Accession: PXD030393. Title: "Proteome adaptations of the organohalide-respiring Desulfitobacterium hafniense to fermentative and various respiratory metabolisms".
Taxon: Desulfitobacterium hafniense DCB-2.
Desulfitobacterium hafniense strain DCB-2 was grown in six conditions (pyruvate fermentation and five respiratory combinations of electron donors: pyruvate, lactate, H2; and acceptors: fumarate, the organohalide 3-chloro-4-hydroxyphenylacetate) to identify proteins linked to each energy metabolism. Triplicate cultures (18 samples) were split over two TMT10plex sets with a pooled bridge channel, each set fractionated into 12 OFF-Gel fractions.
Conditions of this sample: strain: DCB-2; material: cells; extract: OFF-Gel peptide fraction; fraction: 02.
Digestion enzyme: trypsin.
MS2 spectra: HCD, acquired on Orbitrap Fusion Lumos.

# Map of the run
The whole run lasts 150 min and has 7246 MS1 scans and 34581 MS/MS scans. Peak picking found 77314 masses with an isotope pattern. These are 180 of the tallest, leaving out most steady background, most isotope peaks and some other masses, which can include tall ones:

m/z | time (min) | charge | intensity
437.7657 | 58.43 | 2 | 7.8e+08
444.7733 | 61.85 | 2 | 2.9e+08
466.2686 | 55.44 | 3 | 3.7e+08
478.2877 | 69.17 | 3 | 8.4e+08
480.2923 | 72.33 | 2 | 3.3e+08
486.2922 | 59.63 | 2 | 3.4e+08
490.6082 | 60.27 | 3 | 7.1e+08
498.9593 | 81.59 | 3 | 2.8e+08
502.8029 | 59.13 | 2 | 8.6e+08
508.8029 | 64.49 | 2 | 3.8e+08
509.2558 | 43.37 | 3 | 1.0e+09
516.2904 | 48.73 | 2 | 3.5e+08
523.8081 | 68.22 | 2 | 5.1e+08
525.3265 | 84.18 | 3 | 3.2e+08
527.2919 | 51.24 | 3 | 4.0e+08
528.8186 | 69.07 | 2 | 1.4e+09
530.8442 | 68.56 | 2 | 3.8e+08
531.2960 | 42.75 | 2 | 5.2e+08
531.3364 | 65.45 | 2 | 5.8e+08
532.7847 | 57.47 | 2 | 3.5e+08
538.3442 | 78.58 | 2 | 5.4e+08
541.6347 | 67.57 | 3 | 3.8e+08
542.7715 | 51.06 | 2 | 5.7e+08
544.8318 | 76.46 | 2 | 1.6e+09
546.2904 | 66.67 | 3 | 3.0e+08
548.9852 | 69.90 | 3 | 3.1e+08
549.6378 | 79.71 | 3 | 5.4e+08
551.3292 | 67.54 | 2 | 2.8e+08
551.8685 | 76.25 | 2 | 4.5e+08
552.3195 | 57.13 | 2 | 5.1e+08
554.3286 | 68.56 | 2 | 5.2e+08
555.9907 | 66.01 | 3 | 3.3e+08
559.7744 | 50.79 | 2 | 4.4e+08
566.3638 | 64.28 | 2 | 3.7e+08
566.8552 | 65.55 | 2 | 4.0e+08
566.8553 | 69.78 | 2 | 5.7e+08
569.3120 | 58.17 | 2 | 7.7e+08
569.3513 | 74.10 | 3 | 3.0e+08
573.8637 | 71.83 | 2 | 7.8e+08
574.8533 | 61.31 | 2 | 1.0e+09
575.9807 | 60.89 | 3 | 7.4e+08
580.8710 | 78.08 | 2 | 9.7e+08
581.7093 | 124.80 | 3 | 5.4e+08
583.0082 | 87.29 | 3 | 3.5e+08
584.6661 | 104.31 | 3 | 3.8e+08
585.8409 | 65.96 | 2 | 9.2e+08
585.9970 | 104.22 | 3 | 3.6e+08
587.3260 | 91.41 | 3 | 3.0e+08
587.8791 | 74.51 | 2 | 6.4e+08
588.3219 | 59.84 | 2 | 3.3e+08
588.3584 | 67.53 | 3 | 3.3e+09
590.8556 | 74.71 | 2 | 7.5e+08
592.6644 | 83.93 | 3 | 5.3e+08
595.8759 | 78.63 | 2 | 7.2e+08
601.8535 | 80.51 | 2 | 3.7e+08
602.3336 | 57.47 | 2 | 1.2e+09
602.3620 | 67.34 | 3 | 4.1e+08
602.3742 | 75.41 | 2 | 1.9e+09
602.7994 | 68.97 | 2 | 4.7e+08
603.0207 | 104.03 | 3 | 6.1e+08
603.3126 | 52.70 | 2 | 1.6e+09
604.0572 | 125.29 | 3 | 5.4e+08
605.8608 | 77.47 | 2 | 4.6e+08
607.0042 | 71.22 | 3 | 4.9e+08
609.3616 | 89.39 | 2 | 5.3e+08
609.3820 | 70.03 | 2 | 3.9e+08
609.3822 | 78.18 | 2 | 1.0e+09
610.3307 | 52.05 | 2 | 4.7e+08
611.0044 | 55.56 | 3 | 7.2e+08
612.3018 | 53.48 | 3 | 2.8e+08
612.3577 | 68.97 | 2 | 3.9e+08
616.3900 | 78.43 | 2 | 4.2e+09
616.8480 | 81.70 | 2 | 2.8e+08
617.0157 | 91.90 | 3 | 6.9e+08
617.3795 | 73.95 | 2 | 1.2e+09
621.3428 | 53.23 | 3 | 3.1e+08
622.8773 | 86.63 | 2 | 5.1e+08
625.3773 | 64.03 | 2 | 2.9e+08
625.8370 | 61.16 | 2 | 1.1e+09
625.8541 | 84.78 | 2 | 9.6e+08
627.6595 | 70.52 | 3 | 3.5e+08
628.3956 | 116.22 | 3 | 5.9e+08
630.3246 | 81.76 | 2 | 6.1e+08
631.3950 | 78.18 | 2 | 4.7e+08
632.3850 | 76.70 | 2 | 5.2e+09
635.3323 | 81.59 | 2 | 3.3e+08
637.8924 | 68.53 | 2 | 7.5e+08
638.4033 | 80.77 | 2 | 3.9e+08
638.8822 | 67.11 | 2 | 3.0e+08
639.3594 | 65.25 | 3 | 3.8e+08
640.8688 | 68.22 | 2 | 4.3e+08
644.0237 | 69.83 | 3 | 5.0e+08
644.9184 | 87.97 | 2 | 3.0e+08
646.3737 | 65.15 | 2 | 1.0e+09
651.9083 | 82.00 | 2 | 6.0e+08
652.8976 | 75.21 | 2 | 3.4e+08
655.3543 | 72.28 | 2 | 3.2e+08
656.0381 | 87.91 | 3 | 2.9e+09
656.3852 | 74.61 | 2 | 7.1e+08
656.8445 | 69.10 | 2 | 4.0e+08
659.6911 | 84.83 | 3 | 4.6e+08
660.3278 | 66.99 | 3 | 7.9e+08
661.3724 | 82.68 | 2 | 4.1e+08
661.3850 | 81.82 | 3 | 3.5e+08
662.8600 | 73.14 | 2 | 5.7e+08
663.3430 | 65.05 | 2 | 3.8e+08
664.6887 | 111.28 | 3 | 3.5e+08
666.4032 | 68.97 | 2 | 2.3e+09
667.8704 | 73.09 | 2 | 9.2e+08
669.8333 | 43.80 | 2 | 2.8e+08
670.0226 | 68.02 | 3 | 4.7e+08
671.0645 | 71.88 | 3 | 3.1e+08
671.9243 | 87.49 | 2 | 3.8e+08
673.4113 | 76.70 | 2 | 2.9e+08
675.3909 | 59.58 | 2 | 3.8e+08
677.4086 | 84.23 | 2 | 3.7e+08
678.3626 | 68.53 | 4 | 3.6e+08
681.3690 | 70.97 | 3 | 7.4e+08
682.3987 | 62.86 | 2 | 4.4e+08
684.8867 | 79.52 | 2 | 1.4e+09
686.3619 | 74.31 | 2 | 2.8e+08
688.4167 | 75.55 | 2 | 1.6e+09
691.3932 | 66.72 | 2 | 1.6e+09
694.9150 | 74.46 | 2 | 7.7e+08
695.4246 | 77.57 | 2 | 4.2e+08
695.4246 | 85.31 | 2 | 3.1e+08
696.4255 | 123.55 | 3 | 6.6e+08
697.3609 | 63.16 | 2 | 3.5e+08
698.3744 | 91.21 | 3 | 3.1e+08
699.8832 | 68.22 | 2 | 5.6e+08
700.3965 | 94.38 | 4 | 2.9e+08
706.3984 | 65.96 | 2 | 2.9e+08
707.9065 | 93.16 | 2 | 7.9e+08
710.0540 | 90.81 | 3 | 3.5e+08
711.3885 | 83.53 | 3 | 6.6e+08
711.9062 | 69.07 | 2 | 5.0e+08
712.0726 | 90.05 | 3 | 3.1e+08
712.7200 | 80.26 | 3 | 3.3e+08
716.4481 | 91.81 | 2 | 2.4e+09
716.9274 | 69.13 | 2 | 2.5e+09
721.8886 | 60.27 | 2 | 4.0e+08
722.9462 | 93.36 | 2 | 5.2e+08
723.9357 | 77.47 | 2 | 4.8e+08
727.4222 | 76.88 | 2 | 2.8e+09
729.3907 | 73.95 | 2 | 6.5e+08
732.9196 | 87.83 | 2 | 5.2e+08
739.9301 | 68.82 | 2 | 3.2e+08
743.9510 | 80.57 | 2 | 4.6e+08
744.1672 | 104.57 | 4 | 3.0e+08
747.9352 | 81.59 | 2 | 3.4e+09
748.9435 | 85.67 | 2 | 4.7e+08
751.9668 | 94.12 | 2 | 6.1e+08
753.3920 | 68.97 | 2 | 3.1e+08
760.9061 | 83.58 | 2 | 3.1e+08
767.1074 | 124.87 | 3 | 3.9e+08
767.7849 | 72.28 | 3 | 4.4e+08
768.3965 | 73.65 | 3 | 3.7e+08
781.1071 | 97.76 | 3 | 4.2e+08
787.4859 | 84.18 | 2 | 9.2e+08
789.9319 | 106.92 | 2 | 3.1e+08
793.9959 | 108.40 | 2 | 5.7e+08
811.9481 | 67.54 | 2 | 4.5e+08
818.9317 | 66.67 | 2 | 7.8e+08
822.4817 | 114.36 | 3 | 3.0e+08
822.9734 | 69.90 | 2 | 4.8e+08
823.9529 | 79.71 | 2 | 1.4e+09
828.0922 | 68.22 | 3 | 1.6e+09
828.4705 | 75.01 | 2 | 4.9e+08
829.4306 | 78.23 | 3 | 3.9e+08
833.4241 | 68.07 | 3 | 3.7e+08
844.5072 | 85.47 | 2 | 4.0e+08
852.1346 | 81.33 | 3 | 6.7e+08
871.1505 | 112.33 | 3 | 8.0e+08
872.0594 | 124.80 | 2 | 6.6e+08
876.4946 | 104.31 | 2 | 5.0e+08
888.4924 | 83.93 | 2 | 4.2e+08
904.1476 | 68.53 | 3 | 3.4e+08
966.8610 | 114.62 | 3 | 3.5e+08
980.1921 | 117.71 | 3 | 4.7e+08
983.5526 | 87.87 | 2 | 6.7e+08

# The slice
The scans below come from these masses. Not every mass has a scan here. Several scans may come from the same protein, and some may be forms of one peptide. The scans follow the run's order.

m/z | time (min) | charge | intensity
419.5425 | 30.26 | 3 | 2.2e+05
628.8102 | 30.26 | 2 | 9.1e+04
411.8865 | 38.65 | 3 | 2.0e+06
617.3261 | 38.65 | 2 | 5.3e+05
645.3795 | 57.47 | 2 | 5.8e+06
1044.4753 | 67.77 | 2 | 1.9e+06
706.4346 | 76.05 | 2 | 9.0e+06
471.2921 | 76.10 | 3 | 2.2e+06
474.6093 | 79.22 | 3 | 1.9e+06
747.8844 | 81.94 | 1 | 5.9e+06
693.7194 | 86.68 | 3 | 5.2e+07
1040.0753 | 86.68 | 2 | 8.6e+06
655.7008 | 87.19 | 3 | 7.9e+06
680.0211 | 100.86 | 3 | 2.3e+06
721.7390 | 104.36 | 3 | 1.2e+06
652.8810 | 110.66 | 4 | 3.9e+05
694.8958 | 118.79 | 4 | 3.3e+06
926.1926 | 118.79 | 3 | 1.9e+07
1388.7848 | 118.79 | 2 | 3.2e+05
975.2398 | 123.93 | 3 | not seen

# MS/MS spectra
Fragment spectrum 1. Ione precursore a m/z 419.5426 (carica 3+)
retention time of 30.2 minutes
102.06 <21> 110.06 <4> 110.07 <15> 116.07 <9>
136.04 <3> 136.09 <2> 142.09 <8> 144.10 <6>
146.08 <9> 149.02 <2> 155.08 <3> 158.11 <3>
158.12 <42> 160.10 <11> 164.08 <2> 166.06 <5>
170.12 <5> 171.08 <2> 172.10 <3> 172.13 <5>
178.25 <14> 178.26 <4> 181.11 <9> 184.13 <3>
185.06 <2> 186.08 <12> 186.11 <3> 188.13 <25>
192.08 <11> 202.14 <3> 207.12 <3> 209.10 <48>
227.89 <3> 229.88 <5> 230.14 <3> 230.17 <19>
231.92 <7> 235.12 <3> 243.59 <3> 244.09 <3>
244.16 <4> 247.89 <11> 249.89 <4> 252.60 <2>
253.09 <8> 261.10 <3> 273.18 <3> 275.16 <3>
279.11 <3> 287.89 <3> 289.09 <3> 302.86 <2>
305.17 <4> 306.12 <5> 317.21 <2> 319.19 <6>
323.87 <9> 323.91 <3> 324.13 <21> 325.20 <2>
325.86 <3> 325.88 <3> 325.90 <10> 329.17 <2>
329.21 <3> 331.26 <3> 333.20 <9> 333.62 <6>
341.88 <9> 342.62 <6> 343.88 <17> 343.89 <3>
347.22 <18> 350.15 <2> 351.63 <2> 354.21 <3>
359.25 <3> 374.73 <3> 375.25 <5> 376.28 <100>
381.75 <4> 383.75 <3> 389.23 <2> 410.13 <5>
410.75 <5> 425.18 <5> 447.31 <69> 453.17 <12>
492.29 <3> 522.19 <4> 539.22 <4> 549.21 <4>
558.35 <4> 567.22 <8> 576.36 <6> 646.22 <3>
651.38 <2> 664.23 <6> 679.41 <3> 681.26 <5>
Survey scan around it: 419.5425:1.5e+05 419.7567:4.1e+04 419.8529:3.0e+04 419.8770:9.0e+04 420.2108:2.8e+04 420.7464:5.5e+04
Fragment ions: imm E 102.06, imm H 110.07, a2 181.11, b2 209.10, intact tag 230.17, b3-H2O 306.12, b3 324.13, y1-NH3 359.25, y1 376.28, a4 425.18, y2 447.31, b4 453.17, a5 539.22, b5-H2O 549.21, y3-H2O 558.35, b5 567.22, y3 576.36, b6-NH3 664.23, b6 681.26
Potential peptides: {"AHDENNEAK(tmt)": 0.99}
Protein: Small ribosomal subunit protein uS17 (rpsQ, B8G1X5)

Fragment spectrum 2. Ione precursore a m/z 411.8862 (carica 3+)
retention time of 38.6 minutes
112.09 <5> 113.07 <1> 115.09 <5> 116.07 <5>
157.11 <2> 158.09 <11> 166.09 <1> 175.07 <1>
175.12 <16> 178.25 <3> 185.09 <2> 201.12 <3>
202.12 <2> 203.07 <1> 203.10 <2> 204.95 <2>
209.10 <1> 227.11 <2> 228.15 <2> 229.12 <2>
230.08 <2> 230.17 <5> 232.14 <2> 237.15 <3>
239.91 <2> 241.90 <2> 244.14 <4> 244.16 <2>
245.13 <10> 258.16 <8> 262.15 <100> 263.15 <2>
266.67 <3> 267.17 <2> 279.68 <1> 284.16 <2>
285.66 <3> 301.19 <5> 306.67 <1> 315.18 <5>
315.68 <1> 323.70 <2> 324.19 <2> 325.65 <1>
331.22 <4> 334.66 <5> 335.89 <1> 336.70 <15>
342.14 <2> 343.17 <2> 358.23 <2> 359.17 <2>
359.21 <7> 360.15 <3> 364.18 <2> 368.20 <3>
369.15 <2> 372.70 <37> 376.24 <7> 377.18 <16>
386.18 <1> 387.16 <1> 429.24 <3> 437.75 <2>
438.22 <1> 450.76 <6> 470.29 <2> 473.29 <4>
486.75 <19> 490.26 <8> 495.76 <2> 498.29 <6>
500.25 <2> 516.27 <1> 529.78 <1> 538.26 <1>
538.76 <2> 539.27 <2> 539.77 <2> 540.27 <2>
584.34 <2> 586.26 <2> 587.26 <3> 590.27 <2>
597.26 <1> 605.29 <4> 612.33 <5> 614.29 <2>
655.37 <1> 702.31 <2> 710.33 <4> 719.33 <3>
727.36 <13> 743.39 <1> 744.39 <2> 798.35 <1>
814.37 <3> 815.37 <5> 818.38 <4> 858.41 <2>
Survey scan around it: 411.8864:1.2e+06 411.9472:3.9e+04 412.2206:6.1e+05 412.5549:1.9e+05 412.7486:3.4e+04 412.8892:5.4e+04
Fragment ions: imm R-NH3 112.09, y1-H2O 157.11, y1-NH3 158.09, int. DS-CO 175.07, y1 175.12, int. DL-CO 201.12, int. DS 203.07, int. DL 229.12, int. ND 230.08, intact tag 230.17, y2-H2O 244.14, y2-NH3 245.13, b2++ 258.16, y2 262.15, b3-NH3++ 306.67, b3++ 315.18, a1 331.22, y3-H2O 359.17, b1 359.21, y3-NH3 360.15, b4-NH3++ 364.18, b4++ 372.70, y3 377.18, int. RND 386.18, b5++ 429.24, y7++ 438.22, b6++ 486.75, y4 490.26, b2-NH3 498.29, y5 605.29, b3-NH3 612.33, y6-NH3 702.31, y6 719.33, b4-NH3 727.36, b4 744.39, y7-NH3 858.41
Potential peptides: {"(tmt)-ERNDLDSR": 0.99}
Protein: CoA-substrate-specific enzyme activase (Dhaf_3911, B8FSD8)

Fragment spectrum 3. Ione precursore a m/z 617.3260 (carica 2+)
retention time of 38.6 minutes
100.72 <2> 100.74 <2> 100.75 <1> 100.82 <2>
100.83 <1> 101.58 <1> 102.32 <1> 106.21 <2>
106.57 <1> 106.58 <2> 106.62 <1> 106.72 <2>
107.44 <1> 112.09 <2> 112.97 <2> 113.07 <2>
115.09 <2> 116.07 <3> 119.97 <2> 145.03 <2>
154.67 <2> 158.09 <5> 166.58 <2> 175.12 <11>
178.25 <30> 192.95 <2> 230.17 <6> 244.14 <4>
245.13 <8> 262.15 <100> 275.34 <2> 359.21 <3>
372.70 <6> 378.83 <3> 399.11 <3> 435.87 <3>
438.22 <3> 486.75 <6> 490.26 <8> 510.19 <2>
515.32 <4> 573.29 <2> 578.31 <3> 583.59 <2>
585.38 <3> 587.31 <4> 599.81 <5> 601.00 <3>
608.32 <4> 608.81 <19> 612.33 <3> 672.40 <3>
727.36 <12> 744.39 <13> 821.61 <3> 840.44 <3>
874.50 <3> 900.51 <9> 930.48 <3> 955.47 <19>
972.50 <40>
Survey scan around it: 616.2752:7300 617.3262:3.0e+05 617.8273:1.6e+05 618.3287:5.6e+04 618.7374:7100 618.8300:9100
Same neutral mass as scan 2, at another charge and at about the same time. Shared peaks include that scan's b1, b4, b4++, b6++, y1, y2, y4 and y7++.
Fragment ions: imm R-NH3 112.09, y1-NH3 158.09, y1 175.12, intact tag 230.17, y2-H2O 244.14, y2-NH3 245.13, y2 262.15, b1 359.21, b4++ 372.70, y7++ 438.22, b6++ 486.75, y4 490.26, b2 515.32, prec-H2O++ 608.32, prec-NH3++ 608.81, b3-NH3 612.33, b4-NH3 727.36, b4 744.39, b5-NH3 840.44, b6-NH3 955.47, b6 972.50
Potential peptides: {"(tmt)-ERNDLDSR": 0.90}
Protein: CoA-substrate-specific enzyme activase (Dhaf_3911, B8FSD8)

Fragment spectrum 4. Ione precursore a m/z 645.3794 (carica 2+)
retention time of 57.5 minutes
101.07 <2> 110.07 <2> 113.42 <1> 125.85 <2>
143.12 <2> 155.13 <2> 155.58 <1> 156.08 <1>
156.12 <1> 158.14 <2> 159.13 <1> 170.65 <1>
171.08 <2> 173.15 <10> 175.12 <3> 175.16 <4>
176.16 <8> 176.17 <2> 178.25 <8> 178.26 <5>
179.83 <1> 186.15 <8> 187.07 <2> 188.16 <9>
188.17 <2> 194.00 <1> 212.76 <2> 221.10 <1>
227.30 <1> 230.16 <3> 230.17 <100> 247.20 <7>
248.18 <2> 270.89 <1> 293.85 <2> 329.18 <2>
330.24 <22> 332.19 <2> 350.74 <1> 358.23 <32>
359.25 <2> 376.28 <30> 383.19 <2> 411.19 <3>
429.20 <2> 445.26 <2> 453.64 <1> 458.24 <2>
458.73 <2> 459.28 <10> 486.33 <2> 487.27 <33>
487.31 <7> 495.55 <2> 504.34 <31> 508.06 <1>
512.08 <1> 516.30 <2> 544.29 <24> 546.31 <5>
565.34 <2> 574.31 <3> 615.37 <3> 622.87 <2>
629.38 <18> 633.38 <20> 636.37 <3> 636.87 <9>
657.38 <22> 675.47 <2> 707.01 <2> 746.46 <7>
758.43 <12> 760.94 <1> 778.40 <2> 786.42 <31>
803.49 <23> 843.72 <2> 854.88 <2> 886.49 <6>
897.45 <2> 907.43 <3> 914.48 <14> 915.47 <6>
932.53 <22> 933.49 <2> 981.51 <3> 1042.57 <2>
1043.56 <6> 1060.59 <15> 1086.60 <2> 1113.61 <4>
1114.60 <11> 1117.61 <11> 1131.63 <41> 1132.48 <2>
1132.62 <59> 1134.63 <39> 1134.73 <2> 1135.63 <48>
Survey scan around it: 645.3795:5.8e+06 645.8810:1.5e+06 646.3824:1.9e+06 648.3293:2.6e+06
Fragment ions: imm Q 101.07, intact tag 230.17, a1 330.24, b1 358.23, y1-NH3 359.25, y1 376.28, int. EGLE 429.20, a2 459.28, y2-H2O 486.33, b2 487.27, y2-NH3 487.31, y2 504.34, a3 516.30, b3 544.29, y3-H2O 615.37, a4 629.38, y3 633.38, prec-H2O++ 636.37, prec-NH3++ 636.87, b4 657.38, y4 746.46, a5 758.43, b5 786.42, y5 803.49, a6 886.49, b6-NH3 897.45, b6 914.48, y6 932.53
Potential peptides: {"(tmt)-QEGLEQK(tmt)": 0.99}
Protein: Uncharacterized protein (Dhaf_4881, B8G0D9)

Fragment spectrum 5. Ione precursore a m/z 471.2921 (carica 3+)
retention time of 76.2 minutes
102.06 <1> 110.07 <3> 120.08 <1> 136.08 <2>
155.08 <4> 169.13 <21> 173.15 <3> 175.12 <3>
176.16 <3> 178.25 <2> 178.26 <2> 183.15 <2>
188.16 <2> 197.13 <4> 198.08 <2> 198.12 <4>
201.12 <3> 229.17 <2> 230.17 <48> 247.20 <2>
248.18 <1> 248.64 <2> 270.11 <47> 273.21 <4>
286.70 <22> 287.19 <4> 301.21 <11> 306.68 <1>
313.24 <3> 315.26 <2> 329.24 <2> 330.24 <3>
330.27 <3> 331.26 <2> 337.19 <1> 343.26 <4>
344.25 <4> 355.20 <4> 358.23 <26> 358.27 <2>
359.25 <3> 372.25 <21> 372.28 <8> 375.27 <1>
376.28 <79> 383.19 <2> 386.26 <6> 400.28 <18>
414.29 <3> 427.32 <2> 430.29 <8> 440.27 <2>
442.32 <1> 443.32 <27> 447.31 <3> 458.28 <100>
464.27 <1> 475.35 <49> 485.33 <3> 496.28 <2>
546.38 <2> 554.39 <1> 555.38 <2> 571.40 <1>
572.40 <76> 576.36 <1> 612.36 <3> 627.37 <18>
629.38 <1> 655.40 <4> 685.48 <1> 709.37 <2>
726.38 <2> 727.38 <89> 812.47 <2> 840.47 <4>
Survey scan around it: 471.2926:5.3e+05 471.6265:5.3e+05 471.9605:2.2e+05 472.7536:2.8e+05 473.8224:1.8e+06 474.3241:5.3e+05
Fragment ions: int. PG 155.08, int. PV-CO 169.13, int. PV 197.13, intact tag 230.17, int. PGD 270.11, y3++ 286.70, b3++ 306.68, y1-H2O 358.27, y1-NH3 359.25, y1 376.28, int. PGDI 383.19, a1 430.29, b1 458.28, y2 475.35, y3-H2O 554.39, y3 572.40, b3 612.36, y4 685.48, b4-H2O 709.37, b4 727.38, a5 812.47, b5 840.47
Potential peptides: {"(tmt)-K(succ)PGDIPVK(tmt)": 0.90}
Protein: ABC transporter substrate-binding protein (Dhaf_4553, B8FWQ6)

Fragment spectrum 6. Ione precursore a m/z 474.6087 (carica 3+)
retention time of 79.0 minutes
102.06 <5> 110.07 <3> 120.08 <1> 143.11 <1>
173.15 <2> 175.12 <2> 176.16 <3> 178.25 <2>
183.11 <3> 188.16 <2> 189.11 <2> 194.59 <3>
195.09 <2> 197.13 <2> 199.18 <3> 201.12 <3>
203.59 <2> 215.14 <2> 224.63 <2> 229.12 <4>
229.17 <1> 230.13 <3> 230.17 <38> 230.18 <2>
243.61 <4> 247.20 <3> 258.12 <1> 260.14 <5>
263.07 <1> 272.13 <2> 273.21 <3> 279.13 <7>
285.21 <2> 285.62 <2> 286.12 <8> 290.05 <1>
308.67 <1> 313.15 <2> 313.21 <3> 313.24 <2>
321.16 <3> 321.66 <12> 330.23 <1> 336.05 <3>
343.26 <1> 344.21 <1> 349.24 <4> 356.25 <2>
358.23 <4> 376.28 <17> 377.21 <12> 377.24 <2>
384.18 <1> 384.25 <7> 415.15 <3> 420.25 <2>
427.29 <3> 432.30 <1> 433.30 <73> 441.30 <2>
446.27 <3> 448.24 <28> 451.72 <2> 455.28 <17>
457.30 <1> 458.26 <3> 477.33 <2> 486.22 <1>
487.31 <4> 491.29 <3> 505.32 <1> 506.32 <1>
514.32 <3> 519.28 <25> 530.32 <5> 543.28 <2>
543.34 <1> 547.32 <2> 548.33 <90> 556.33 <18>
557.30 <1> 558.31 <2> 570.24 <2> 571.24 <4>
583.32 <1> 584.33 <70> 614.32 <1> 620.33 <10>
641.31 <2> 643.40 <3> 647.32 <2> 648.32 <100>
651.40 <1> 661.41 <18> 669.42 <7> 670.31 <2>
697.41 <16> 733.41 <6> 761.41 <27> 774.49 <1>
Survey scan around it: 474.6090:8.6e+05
Fragment ions: imm E 102.06, int. LN(deam)-CO 201.12, int. LN(deam) 229.12, intact tag 230.17, int. AAE 272.13, y1 376.28, b1 377.21, b2-CH4SO 384.25, a2 420.25, y2 433.30, b2 448.24, b3-CH4SO 455.28, a3 491.29, b3 519.28, y3-H2O 530.32, y3 548.33, b4-CH4SO 584.33, a4 620.33, y4-H2O 643.40, b4 648.32, y4 661.41, b5-CH4SO 697.41, a5 733.41, b5 761.41, y5 774.49
Potential peptides: {"(tmt)-M(ox)AAEILN(deam)GK(tmt)": 0.99}
Protein: ABC transporter substrate-binding protein (Dhaf_4553, B8FWQ6)

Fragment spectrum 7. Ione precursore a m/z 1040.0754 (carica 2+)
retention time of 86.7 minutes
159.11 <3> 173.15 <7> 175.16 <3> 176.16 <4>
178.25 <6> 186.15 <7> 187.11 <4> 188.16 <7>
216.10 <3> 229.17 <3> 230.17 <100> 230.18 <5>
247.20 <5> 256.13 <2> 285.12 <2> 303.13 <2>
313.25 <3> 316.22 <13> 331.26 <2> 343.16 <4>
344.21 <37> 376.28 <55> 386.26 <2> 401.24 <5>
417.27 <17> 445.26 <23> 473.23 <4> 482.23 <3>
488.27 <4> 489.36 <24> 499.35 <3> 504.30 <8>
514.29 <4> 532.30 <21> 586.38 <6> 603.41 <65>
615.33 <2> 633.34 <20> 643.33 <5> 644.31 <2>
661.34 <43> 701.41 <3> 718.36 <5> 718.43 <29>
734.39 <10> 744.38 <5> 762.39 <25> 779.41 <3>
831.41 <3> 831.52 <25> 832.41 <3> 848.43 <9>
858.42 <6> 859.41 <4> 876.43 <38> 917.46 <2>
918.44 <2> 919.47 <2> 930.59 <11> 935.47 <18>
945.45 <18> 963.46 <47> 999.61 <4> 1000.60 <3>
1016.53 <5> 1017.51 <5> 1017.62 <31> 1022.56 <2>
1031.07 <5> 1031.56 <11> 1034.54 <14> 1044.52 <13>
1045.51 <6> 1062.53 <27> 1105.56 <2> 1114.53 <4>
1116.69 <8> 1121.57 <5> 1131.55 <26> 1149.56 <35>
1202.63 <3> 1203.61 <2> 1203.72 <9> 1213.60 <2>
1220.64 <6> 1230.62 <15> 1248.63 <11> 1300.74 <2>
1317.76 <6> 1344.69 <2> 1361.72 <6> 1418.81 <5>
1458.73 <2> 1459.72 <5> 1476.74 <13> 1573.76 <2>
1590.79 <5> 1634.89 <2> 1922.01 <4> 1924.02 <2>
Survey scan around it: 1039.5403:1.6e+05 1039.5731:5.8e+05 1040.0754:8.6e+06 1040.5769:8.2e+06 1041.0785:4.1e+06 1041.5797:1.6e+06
Fragment ions: int. SV-CO 159.11, int. SV 187.11, int. TN 216.10, intact tag 230.17, int. TNS-H2O 285.12, int. TNS 303.13, a1 316.22, int. IDN 343.16, b1 344.21, y1 376.28, a2 417.27, b2 445.26, y2 489.36, a3 504.30, b3-H2O 514.29, b3 532.30, y3-NH3 586.38, y3 603.41, a4 633.34, b4-H2O 643.33, b4-NH3 644.31, b4 661.34, y4-NH3 701.41, y4 718.43, a5 734.39, b5-H2O 744.38, b5 762.39, y5 831.52, a6 848.43, b6-H2O 858.42, b6-NH3 859.41, b6 876.43, y6 930.59, a7 935.47, b7-H2O 945.45, b7 963.46, y7-H2O 999.61, y7-NH3 1000.60, y7 1017.62, prec-H2O++ 1031.07, prec-NH3++ 1031.56, a8 1034.54, b8-H2O 1044.52, b8-NH3 1045.51, b8 1062.53, y8 1116.69, a9 1121.57, b9-H2O 1131.55, b9 1149.56, y9 1203.72, a10 1220.64, b10-H2O 1230.62, b10 1248.63, y10-NH3 1300.74, y10 1317.76, b11-NH3 1344.69, b11 1361.72, y11 1418.81, b12-H2O 1458.73, b12-NH3 1459.72, b12 1476.74, b13-NH3 1573.76, b13 1590.79, y13 1634.89
Potential peptides: {"(tmt)-NTSETNSVSVIDNLK(tmt)": 0.99}
Protein: ABC transporter substrate-binding protein (Dhaf_4553, B8FWQ6)

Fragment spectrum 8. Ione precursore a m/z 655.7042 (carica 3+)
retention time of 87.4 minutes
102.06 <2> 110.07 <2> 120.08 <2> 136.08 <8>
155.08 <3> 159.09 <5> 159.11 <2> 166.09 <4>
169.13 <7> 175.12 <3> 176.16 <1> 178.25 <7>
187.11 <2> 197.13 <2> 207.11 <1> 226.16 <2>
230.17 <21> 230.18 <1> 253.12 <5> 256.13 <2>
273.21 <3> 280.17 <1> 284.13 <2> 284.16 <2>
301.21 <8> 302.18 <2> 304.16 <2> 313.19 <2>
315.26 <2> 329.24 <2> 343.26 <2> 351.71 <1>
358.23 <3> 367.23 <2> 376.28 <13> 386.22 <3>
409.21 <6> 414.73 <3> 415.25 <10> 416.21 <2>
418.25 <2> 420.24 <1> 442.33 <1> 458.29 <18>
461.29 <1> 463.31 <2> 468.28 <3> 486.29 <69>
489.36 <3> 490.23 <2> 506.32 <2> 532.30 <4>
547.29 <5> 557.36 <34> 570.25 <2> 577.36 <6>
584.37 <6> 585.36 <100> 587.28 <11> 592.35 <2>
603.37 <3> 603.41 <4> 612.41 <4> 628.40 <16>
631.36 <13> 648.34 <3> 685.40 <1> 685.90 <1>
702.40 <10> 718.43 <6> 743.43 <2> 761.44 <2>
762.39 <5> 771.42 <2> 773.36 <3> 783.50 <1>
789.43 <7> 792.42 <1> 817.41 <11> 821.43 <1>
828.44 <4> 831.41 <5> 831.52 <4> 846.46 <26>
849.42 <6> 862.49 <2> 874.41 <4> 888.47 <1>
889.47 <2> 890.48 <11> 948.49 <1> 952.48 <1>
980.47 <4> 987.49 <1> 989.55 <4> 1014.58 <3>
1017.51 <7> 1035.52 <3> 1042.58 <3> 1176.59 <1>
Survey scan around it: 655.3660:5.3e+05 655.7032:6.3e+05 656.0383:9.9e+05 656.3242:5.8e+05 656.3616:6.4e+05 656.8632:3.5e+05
Compared with scan 7, this peptide measures about 114.05 Da lighter. Recurring here: that scan's y1, y2, y3, y4 and y5. Shifted by that mass: that scan's b3 to 418.25 (b2 here), b4 to 547.29 (b3 here), b5 to 648.34 (b4 here), b6 to 762.39 (b5 here), b7 to 849.42 (b6 here).
Fragment ions: imm E 102.06, intact tag 230.17, y1 376.28, b2 418.25, y2 489.36, b3 547.29, y3 603.41, b4 648.34, y4 718.43, b5 762.39, a6 821.43, b6-H2O 831.41, y5 831.52, b6 849.42, b7 948.49, b8-H2O 1017.51, b8 1035.52
Potential peptides: {"(tmt)-TSETNSVSVIDNLK(tmt)": 0.90}
Protein: ABC transporter substrate-binding protein (Dhaf_4553, B8FWQ6)

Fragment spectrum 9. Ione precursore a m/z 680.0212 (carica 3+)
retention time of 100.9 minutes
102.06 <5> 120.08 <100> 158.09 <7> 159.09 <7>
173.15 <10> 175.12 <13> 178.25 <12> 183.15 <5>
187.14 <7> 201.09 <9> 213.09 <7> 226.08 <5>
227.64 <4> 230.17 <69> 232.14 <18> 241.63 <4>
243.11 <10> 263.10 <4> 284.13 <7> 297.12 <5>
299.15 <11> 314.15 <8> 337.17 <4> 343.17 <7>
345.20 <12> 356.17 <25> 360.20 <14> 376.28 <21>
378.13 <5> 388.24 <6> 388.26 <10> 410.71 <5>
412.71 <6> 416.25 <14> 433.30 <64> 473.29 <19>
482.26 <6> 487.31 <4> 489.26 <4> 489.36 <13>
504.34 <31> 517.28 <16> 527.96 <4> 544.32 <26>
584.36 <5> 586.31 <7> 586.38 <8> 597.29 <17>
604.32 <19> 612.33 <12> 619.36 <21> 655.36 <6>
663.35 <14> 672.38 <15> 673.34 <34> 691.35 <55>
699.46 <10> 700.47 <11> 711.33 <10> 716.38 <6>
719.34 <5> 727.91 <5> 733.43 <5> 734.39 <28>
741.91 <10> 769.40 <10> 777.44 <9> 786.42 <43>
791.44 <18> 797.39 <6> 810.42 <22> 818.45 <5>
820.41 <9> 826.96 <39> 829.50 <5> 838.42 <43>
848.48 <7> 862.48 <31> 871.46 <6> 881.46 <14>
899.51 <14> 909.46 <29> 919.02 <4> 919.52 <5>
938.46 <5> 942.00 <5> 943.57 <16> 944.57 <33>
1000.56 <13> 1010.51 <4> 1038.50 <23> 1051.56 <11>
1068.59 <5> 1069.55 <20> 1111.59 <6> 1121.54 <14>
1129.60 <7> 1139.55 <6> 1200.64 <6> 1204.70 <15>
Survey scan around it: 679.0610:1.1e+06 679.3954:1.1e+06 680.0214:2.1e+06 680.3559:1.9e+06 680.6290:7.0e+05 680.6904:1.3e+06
Fragment ions: imm E 102.06, imm F 120.08, y1-NH3 158.09, y1 175.12, int. AE 201.09, intact tag 230.17, y2 232.14, int. NQ 243.11, int. NQA 314.15, y3-NH3 343.17, y3 360.20, b2 388.24, y4 473.29, b3 517.28, y5 544.32, b4-H2O 586.31, b4 604.32, y6-NH3 655.36, a5 663.35, y6 672.38, b5-H2O 673.34, b5 691.35, y7-NH3 769.40, y7 786.42, a6 810.42, b6-H2O 820.41, b6 838.42, a7 881.46, y8 899.51, b7 909.46, y9 1000.56, a8 1010.51, b8 1038.50, y10-H2O 1111.59, b9-H2O 1121.54, y10 1129.60, b9 1139.55, y11 1200.64
Potential peptides: {"(tmt)-GTESSFAETLNQALQGR": 0.99}
Protein: Flagellar basal-body rod protein FlgC (Dhaf_4152, B8FTR8)

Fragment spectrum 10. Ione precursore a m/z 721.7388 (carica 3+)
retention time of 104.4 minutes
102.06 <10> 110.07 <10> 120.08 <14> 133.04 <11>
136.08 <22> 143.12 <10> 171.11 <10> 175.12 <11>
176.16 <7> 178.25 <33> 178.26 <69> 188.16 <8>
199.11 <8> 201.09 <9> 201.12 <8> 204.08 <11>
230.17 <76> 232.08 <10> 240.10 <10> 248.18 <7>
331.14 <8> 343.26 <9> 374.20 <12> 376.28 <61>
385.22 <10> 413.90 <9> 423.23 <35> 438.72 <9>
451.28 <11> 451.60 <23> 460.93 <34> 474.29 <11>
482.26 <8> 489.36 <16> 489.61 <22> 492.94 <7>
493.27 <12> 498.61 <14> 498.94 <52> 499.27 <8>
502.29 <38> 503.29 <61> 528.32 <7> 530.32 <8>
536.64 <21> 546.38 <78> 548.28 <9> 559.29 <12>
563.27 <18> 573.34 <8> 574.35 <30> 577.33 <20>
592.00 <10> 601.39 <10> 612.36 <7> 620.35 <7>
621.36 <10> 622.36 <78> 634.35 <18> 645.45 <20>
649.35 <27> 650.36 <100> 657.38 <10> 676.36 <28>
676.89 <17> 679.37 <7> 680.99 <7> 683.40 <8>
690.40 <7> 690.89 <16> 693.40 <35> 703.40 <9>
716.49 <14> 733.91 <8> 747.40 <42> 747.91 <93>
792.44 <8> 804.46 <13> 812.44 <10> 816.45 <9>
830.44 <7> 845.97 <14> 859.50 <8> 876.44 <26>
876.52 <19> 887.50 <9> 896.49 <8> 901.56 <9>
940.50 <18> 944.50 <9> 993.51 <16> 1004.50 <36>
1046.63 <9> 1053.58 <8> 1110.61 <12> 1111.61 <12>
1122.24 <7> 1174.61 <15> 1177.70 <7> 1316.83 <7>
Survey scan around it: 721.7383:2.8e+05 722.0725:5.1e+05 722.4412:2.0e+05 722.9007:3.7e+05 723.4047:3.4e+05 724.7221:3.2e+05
Fragment ions: imm E 102.06, imm C(cam) 133.04, intact tag 230.17, int. GIC(cam) 331.14, y1 376.28, y2 489.36, b3-CH4SO 499.27, y3 546.38, b3 563.27, b4-CH4SO 612.36, y4 645.45, b4 676.36, b5-CH4SO 683.40, y5 716.49, b5 747.40, b6-CH4SO 812.44, y6-NH3 859.50, b6 876.44, y6 876.52, b7-CH4SO 940.50, b7 1004.50, y8 1046.63, b8-CH4SO 1053.58, b9-CH4SO 1110.61, b9-CH4SO iso1 1111.61, b9 1174.61
Potential peptides: {"(tmt)-GM(ox)ELAEQLGIC(cam)AVGIK(tmt)": 0.99}
Protein: Malate/L-lactate dehydrogenase (Dhaf_1965, B8FR90)

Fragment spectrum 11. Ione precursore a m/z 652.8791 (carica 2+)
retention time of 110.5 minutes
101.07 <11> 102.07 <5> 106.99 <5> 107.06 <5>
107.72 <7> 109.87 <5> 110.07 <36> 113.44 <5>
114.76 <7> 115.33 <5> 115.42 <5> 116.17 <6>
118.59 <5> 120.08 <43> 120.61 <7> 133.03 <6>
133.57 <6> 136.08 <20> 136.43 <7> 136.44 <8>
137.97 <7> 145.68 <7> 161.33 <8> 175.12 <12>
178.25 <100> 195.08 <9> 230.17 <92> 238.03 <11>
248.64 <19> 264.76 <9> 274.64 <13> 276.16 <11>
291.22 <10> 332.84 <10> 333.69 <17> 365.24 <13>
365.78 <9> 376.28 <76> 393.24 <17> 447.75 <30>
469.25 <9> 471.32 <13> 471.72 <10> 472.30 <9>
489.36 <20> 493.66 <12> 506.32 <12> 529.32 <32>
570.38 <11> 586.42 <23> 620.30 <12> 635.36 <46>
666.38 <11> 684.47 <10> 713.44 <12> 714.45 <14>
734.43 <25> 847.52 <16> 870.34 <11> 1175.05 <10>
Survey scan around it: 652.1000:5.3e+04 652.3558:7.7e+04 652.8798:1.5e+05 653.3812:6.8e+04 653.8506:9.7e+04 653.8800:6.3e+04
Fragment ions: no assignments
Potential peptides: none found

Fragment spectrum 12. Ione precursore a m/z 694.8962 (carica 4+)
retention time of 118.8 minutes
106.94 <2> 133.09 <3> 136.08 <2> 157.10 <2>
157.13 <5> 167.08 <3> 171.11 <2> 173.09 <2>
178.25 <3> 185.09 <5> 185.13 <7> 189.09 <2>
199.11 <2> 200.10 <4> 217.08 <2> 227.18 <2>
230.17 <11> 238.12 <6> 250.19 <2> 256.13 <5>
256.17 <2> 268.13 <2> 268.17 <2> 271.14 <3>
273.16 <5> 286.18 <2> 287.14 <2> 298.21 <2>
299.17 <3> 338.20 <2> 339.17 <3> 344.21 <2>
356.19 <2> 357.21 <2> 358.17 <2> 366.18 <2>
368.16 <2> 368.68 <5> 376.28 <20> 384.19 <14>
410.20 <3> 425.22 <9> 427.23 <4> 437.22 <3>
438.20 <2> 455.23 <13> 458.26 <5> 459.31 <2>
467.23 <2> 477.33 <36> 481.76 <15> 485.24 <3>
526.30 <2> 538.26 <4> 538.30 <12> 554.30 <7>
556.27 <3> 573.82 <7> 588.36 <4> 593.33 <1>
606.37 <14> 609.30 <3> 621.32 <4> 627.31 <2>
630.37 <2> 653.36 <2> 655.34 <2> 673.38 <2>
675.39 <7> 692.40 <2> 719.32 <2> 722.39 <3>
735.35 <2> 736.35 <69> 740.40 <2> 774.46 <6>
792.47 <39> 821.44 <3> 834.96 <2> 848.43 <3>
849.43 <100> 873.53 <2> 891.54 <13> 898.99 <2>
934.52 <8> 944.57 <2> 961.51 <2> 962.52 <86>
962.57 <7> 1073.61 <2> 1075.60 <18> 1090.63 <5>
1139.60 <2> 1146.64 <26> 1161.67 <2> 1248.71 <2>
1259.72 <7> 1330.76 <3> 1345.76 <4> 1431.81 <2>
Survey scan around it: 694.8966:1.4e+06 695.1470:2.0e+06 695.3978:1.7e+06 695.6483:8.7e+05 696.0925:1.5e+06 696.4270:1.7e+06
Fragment ions: imm Y 136.08, int. PS-CO 157.10, int. IA-CO 157.13, int. PS-H2O 167.08, int. AV 171.11, int. AT 173.09, int. PS 185.09, int. IA 185.13, int. SE-CO 189.09, int. TP 199.11, int. AQ 200.10, int. SE 217.08, int. LI 227.18, intact tag 230.17, int. PSA-H2O 238.12, int. PSA 256.13, int. AIA 256.17, int. IAT-H2O 268.17, int. AQA 271.14, int. IAT 286.18, int. SAQ 287.14, int. IIA 298.21, int. QAV 299.17, y4-H2O++ 338.20, b1 344.21, int. AIAT 357.21, int. SAQA 358.17, y1 376.28, int. PSAQ 384.19, int. PSAQA 455.23, b2 458.26, y2-H2O 459.31, y2 477.33, int. PSAQAV 554.30, y3-H2O 588.36, a3 593.33, y3 606.37, b3 621.32, y11++ 673.38, y4-H2O 675.39, b4-NH3 719.32, b4 736.35, y5-H2O 774.46, y5 792.47, a5 821.44, b5 849.43, y6-H2O 873.53, y6 891.54, a6 934.52, y7-H2O 944.57, b6 962.52, y7 962.57, y8-NH3 1073.61, b7 1075.60, y8 1090.63, b8 1146.64, y9 1161.67, y10 1248.71, b9 1259.72, b10 1330.76, y11 1345.76, b11 1431.81
Potential peptides: {"(tmt)-NNYDLIIAIATPSAQAVVSETK(tmt)": 0.99}
Protein: ABC transporter substrate-binding protein (Dhaf_4553, B8FWQ6)

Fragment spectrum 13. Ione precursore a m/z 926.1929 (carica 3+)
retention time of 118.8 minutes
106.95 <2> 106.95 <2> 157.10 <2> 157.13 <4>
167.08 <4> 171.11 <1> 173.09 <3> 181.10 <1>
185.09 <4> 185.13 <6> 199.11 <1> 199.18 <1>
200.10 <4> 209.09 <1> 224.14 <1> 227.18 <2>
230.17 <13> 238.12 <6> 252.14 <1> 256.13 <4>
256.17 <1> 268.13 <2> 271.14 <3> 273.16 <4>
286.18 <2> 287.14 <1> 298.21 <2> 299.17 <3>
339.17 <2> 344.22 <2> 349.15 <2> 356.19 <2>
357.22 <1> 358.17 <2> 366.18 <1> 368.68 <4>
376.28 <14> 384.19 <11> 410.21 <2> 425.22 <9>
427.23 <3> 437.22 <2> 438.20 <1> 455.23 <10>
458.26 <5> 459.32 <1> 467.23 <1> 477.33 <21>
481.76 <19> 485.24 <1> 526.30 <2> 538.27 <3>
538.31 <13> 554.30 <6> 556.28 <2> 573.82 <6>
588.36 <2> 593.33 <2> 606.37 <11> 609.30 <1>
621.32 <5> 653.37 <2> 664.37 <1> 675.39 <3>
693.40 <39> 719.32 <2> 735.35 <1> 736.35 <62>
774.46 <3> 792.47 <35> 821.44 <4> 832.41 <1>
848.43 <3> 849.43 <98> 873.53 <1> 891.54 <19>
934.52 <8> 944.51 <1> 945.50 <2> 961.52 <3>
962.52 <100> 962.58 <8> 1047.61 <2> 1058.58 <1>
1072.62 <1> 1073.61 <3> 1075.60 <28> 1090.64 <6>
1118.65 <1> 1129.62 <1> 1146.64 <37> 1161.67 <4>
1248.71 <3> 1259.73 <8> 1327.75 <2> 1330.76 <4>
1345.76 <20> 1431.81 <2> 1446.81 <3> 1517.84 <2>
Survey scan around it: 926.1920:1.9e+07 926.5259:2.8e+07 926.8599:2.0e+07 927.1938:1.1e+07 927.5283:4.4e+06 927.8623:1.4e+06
Same neutral mass as scan 12, in a different charge state and at about the same time. The peaks in common include that scan's y3, y5, y6, y7, y8, y9, y10 and y11.
Fragment ions: int. PS-CO 157.10, int. IA-CO 157.13, int. PS-H2O 167.08, int. AV 171.11, int. AT 173.09, int. TP-H2O 181.10, int. PS 185.09, int. IA 185.13, int. TP 199.11, int. LI-CO 199.18, int. AQ 200.10, int. LI 227.18, intact tag 230.17, int. PSA-H2O 238.12, int. PSA 256.13, int. AIA 256.17, int. AQA 271.14, int. IAT 286.18, int. SAQ 287.14, int. IIA 298.21, int. QAV 299.17, b1 344.22, int. AIAT 357.22, int. SAQA 358.17, y1 376.28, int. PSAQ 384.19, int. PSAQA 455.23, b2 458.26, y2-H2O 459.32, y2 477.33, int. PSAQAV 554.30, y3-H2O 588.36, a3 593.33, y3 606.37, b3 621.32, y4-H2O 675.39, y4 693.40, b4-NH3 719.32, b4 736.35, y5-H2O 774.46, y5 792.47, a5 821.44, b5-NH3 832.41, b5 849.43, y6-H2O 873.53, y6 891.54, a6 934.52, b6-H2O 944.51, b6-NH3 945.50, b6 962.52, y7 962.58, a7 1047.61, b7-NH3 1058.58, y8-H2O 1072.62, y8-NH3 1073.61, b7 1075.60, y8 1090.64, a8 1118.65, b8-NH3 1129.62, b8 1146.64, y9 1161.67, y10 1248.71, b9 1259.73, y11-H2O 1327.75, b10 1330.76, y11 1345.76, b11 1431.81, y12 1446.81, y13 1517.84
Potential peptides: {"(tmt)-NNYDLIIAIATPSAQAVVSETK(tmt)": 0.99}
Protein: ABC transporter substrate-binding protein (Dhaf_4553, B8FWQ6)

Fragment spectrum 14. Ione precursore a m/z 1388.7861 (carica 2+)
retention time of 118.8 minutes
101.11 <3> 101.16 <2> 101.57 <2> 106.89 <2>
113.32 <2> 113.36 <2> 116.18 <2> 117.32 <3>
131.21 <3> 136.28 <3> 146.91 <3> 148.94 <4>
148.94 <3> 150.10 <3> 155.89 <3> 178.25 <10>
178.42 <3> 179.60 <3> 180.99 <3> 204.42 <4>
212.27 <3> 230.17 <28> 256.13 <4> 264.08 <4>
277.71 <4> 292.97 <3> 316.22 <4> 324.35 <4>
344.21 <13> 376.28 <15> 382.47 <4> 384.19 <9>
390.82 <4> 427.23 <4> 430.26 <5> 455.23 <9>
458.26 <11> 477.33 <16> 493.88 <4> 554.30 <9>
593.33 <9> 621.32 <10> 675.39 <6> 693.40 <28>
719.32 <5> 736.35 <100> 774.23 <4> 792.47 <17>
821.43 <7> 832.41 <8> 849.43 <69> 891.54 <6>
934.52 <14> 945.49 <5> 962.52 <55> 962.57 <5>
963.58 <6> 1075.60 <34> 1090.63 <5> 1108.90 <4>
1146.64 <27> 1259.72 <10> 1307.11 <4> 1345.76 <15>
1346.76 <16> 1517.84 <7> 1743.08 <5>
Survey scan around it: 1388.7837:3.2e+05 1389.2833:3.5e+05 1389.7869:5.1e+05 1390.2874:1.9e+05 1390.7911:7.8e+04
The same neutral mass as scan 13, at another charge and at about the same time. Shared peaks include that scan's y2, y4, y5, y6, y7, y8, y11 and y13.
Fragment ions: intact tag 230.17, int. PSA 256.13, a1 316.22, b1 344.21, y1 376.28, int. PSAQ 384.19, a2 430.26, int. PSAQA 455.23, b2 458.26, y2 477.33, int. PSAQAV 554.30, a3 593.33, b3 621.32, y4-H2O 675.39, y4 693.40, b4-NH3 719.32, b4 736.35, y5 792.47, b5-NH3 832.41, b5 849.43, y6 891.54, a6 934.52, b6-NH3 945.49, b6 962.52, y7 962.57, b7 1075.60, y8 1090.63, b8 1146.64, b9 1259.72, y11 1345.76, y11 iso1 1346.76, y13 1517.84
Potential peptides: {"(tmt)-NNYDLIIAIATPSAQAVVSETK(tmt)": 0.99}
Protein: ABC transporter substrate-binding protein (Dhaf_4553, B8FWQ6)

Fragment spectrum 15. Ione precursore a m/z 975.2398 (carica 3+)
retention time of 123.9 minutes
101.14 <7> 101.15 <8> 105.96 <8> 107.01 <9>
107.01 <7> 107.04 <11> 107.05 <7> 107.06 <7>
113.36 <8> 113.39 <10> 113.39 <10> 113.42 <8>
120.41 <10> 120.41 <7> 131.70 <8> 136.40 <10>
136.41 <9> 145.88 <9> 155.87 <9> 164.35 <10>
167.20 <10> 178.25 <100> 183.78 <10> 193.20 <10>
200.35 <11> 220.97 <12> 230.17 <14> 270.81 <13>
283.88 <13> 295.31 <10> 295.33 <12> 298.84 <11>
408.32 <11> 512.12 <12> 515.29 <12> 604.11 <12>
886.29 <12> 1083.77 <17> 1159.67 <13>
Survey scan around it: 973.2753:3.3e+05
Fragment ions: no assignments
Potential peptides: none found

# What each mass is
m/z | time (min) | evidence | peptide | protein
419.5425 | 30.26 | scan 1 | AHDENNEAK(tmt) | rpsQ
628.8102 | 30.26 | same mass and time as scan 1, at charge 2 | AHDENNEAK(tmt) | rpsQ
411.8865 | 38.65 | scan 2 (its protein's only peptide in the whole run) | (tmt)-ERNDLDSR | CoA-substrate-specific enzyme activase (B8FSD8) (rests on one peptide)
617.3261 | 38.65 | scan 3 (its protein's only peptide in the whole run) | (tmt)-ERNDLDSR | CoA-substrate-specific enzyme activase (B8FSD8) (rests on one peptide)
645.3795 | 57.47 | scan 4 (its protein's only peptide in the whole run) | (tmt)-QEGLEQK(tmt) | Uncharacterized protein (B8G0D9) (rests on one peptide)
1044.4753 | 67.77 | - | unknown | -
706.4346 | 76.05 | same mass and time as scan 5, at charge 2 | (tmt)-K(succ)PGDIPVK(tmt) | ABC transporter substrate-binding protein (B8FWQ6)
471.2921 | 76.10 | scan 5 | (tmt)-K(succ)PGDIPVK(tmt) | ABC transporter substrate-binding protein (B8FWQ6)
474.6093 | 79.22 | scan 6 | (tmt)-M(ox)AAEILN(deam)GK(tmt) | ABC transporter substrate-binding protein (B8FWQ6)
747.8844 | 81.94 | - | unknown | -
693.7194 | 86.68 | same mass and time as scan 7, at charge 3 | (tmt)-NTSETNSVSVIDNLK(tmt) | ABC transporter substrate-binding protein (B8FWQ6)
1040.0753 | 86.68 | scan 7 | (tmt)-NTSETNSVSVIDNLK(tmt) | ABC transporter substrate-binding protein (B8FWQ6)
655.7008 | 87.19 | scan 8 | (tmt)-TSETNSVSVIDNLK(tmt) | ABC transporter substrate-binding protein (B8FWQ6)
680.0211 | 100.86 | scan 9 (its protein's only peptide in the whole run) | (tmt)-GTESSFAETLNQALQGR | Flagellar basal-body rod protein FlgC (B8FTR8) (rests on one peptide)
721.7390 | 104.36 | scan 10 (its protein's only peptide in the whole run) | (tmt)-GM(ox)ELAEQLGIC(cam)AVGIK(tmt) | Malate/L-lactate dehydrogenase (B8FR90) (rests on one peptide)
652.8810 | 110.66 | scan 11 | unknown | -
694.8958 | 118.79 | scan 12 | (tmt)-NNYDLIIAIATPSAQAVVSETK(tmt) | ABC transporter substrate-binding protein (B8FWQ6)
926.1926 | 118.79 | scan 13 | (tmt)-NNYDLIIAIATPSAQAVVSETK(tmt) | ABC transporter substrate-binding protein (B8FWQ6)
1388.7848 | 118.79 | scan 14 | (tmt)-NNYDLIIAIATPSAQAVVSETK(tmt) | ABC transporter substrate-binding protein (B8FWQ6)
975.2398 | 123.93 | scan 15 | unknown | -

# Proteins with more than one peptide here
- Scans 5, 6, 7, 8, 12, 13 and 14: 5 peptides of ABC transporter substrate-binding protein (Dhaf_4553, B8FWQ6). These scans cover residues 93-114, 173-187 and 278-294 of its 329 residues.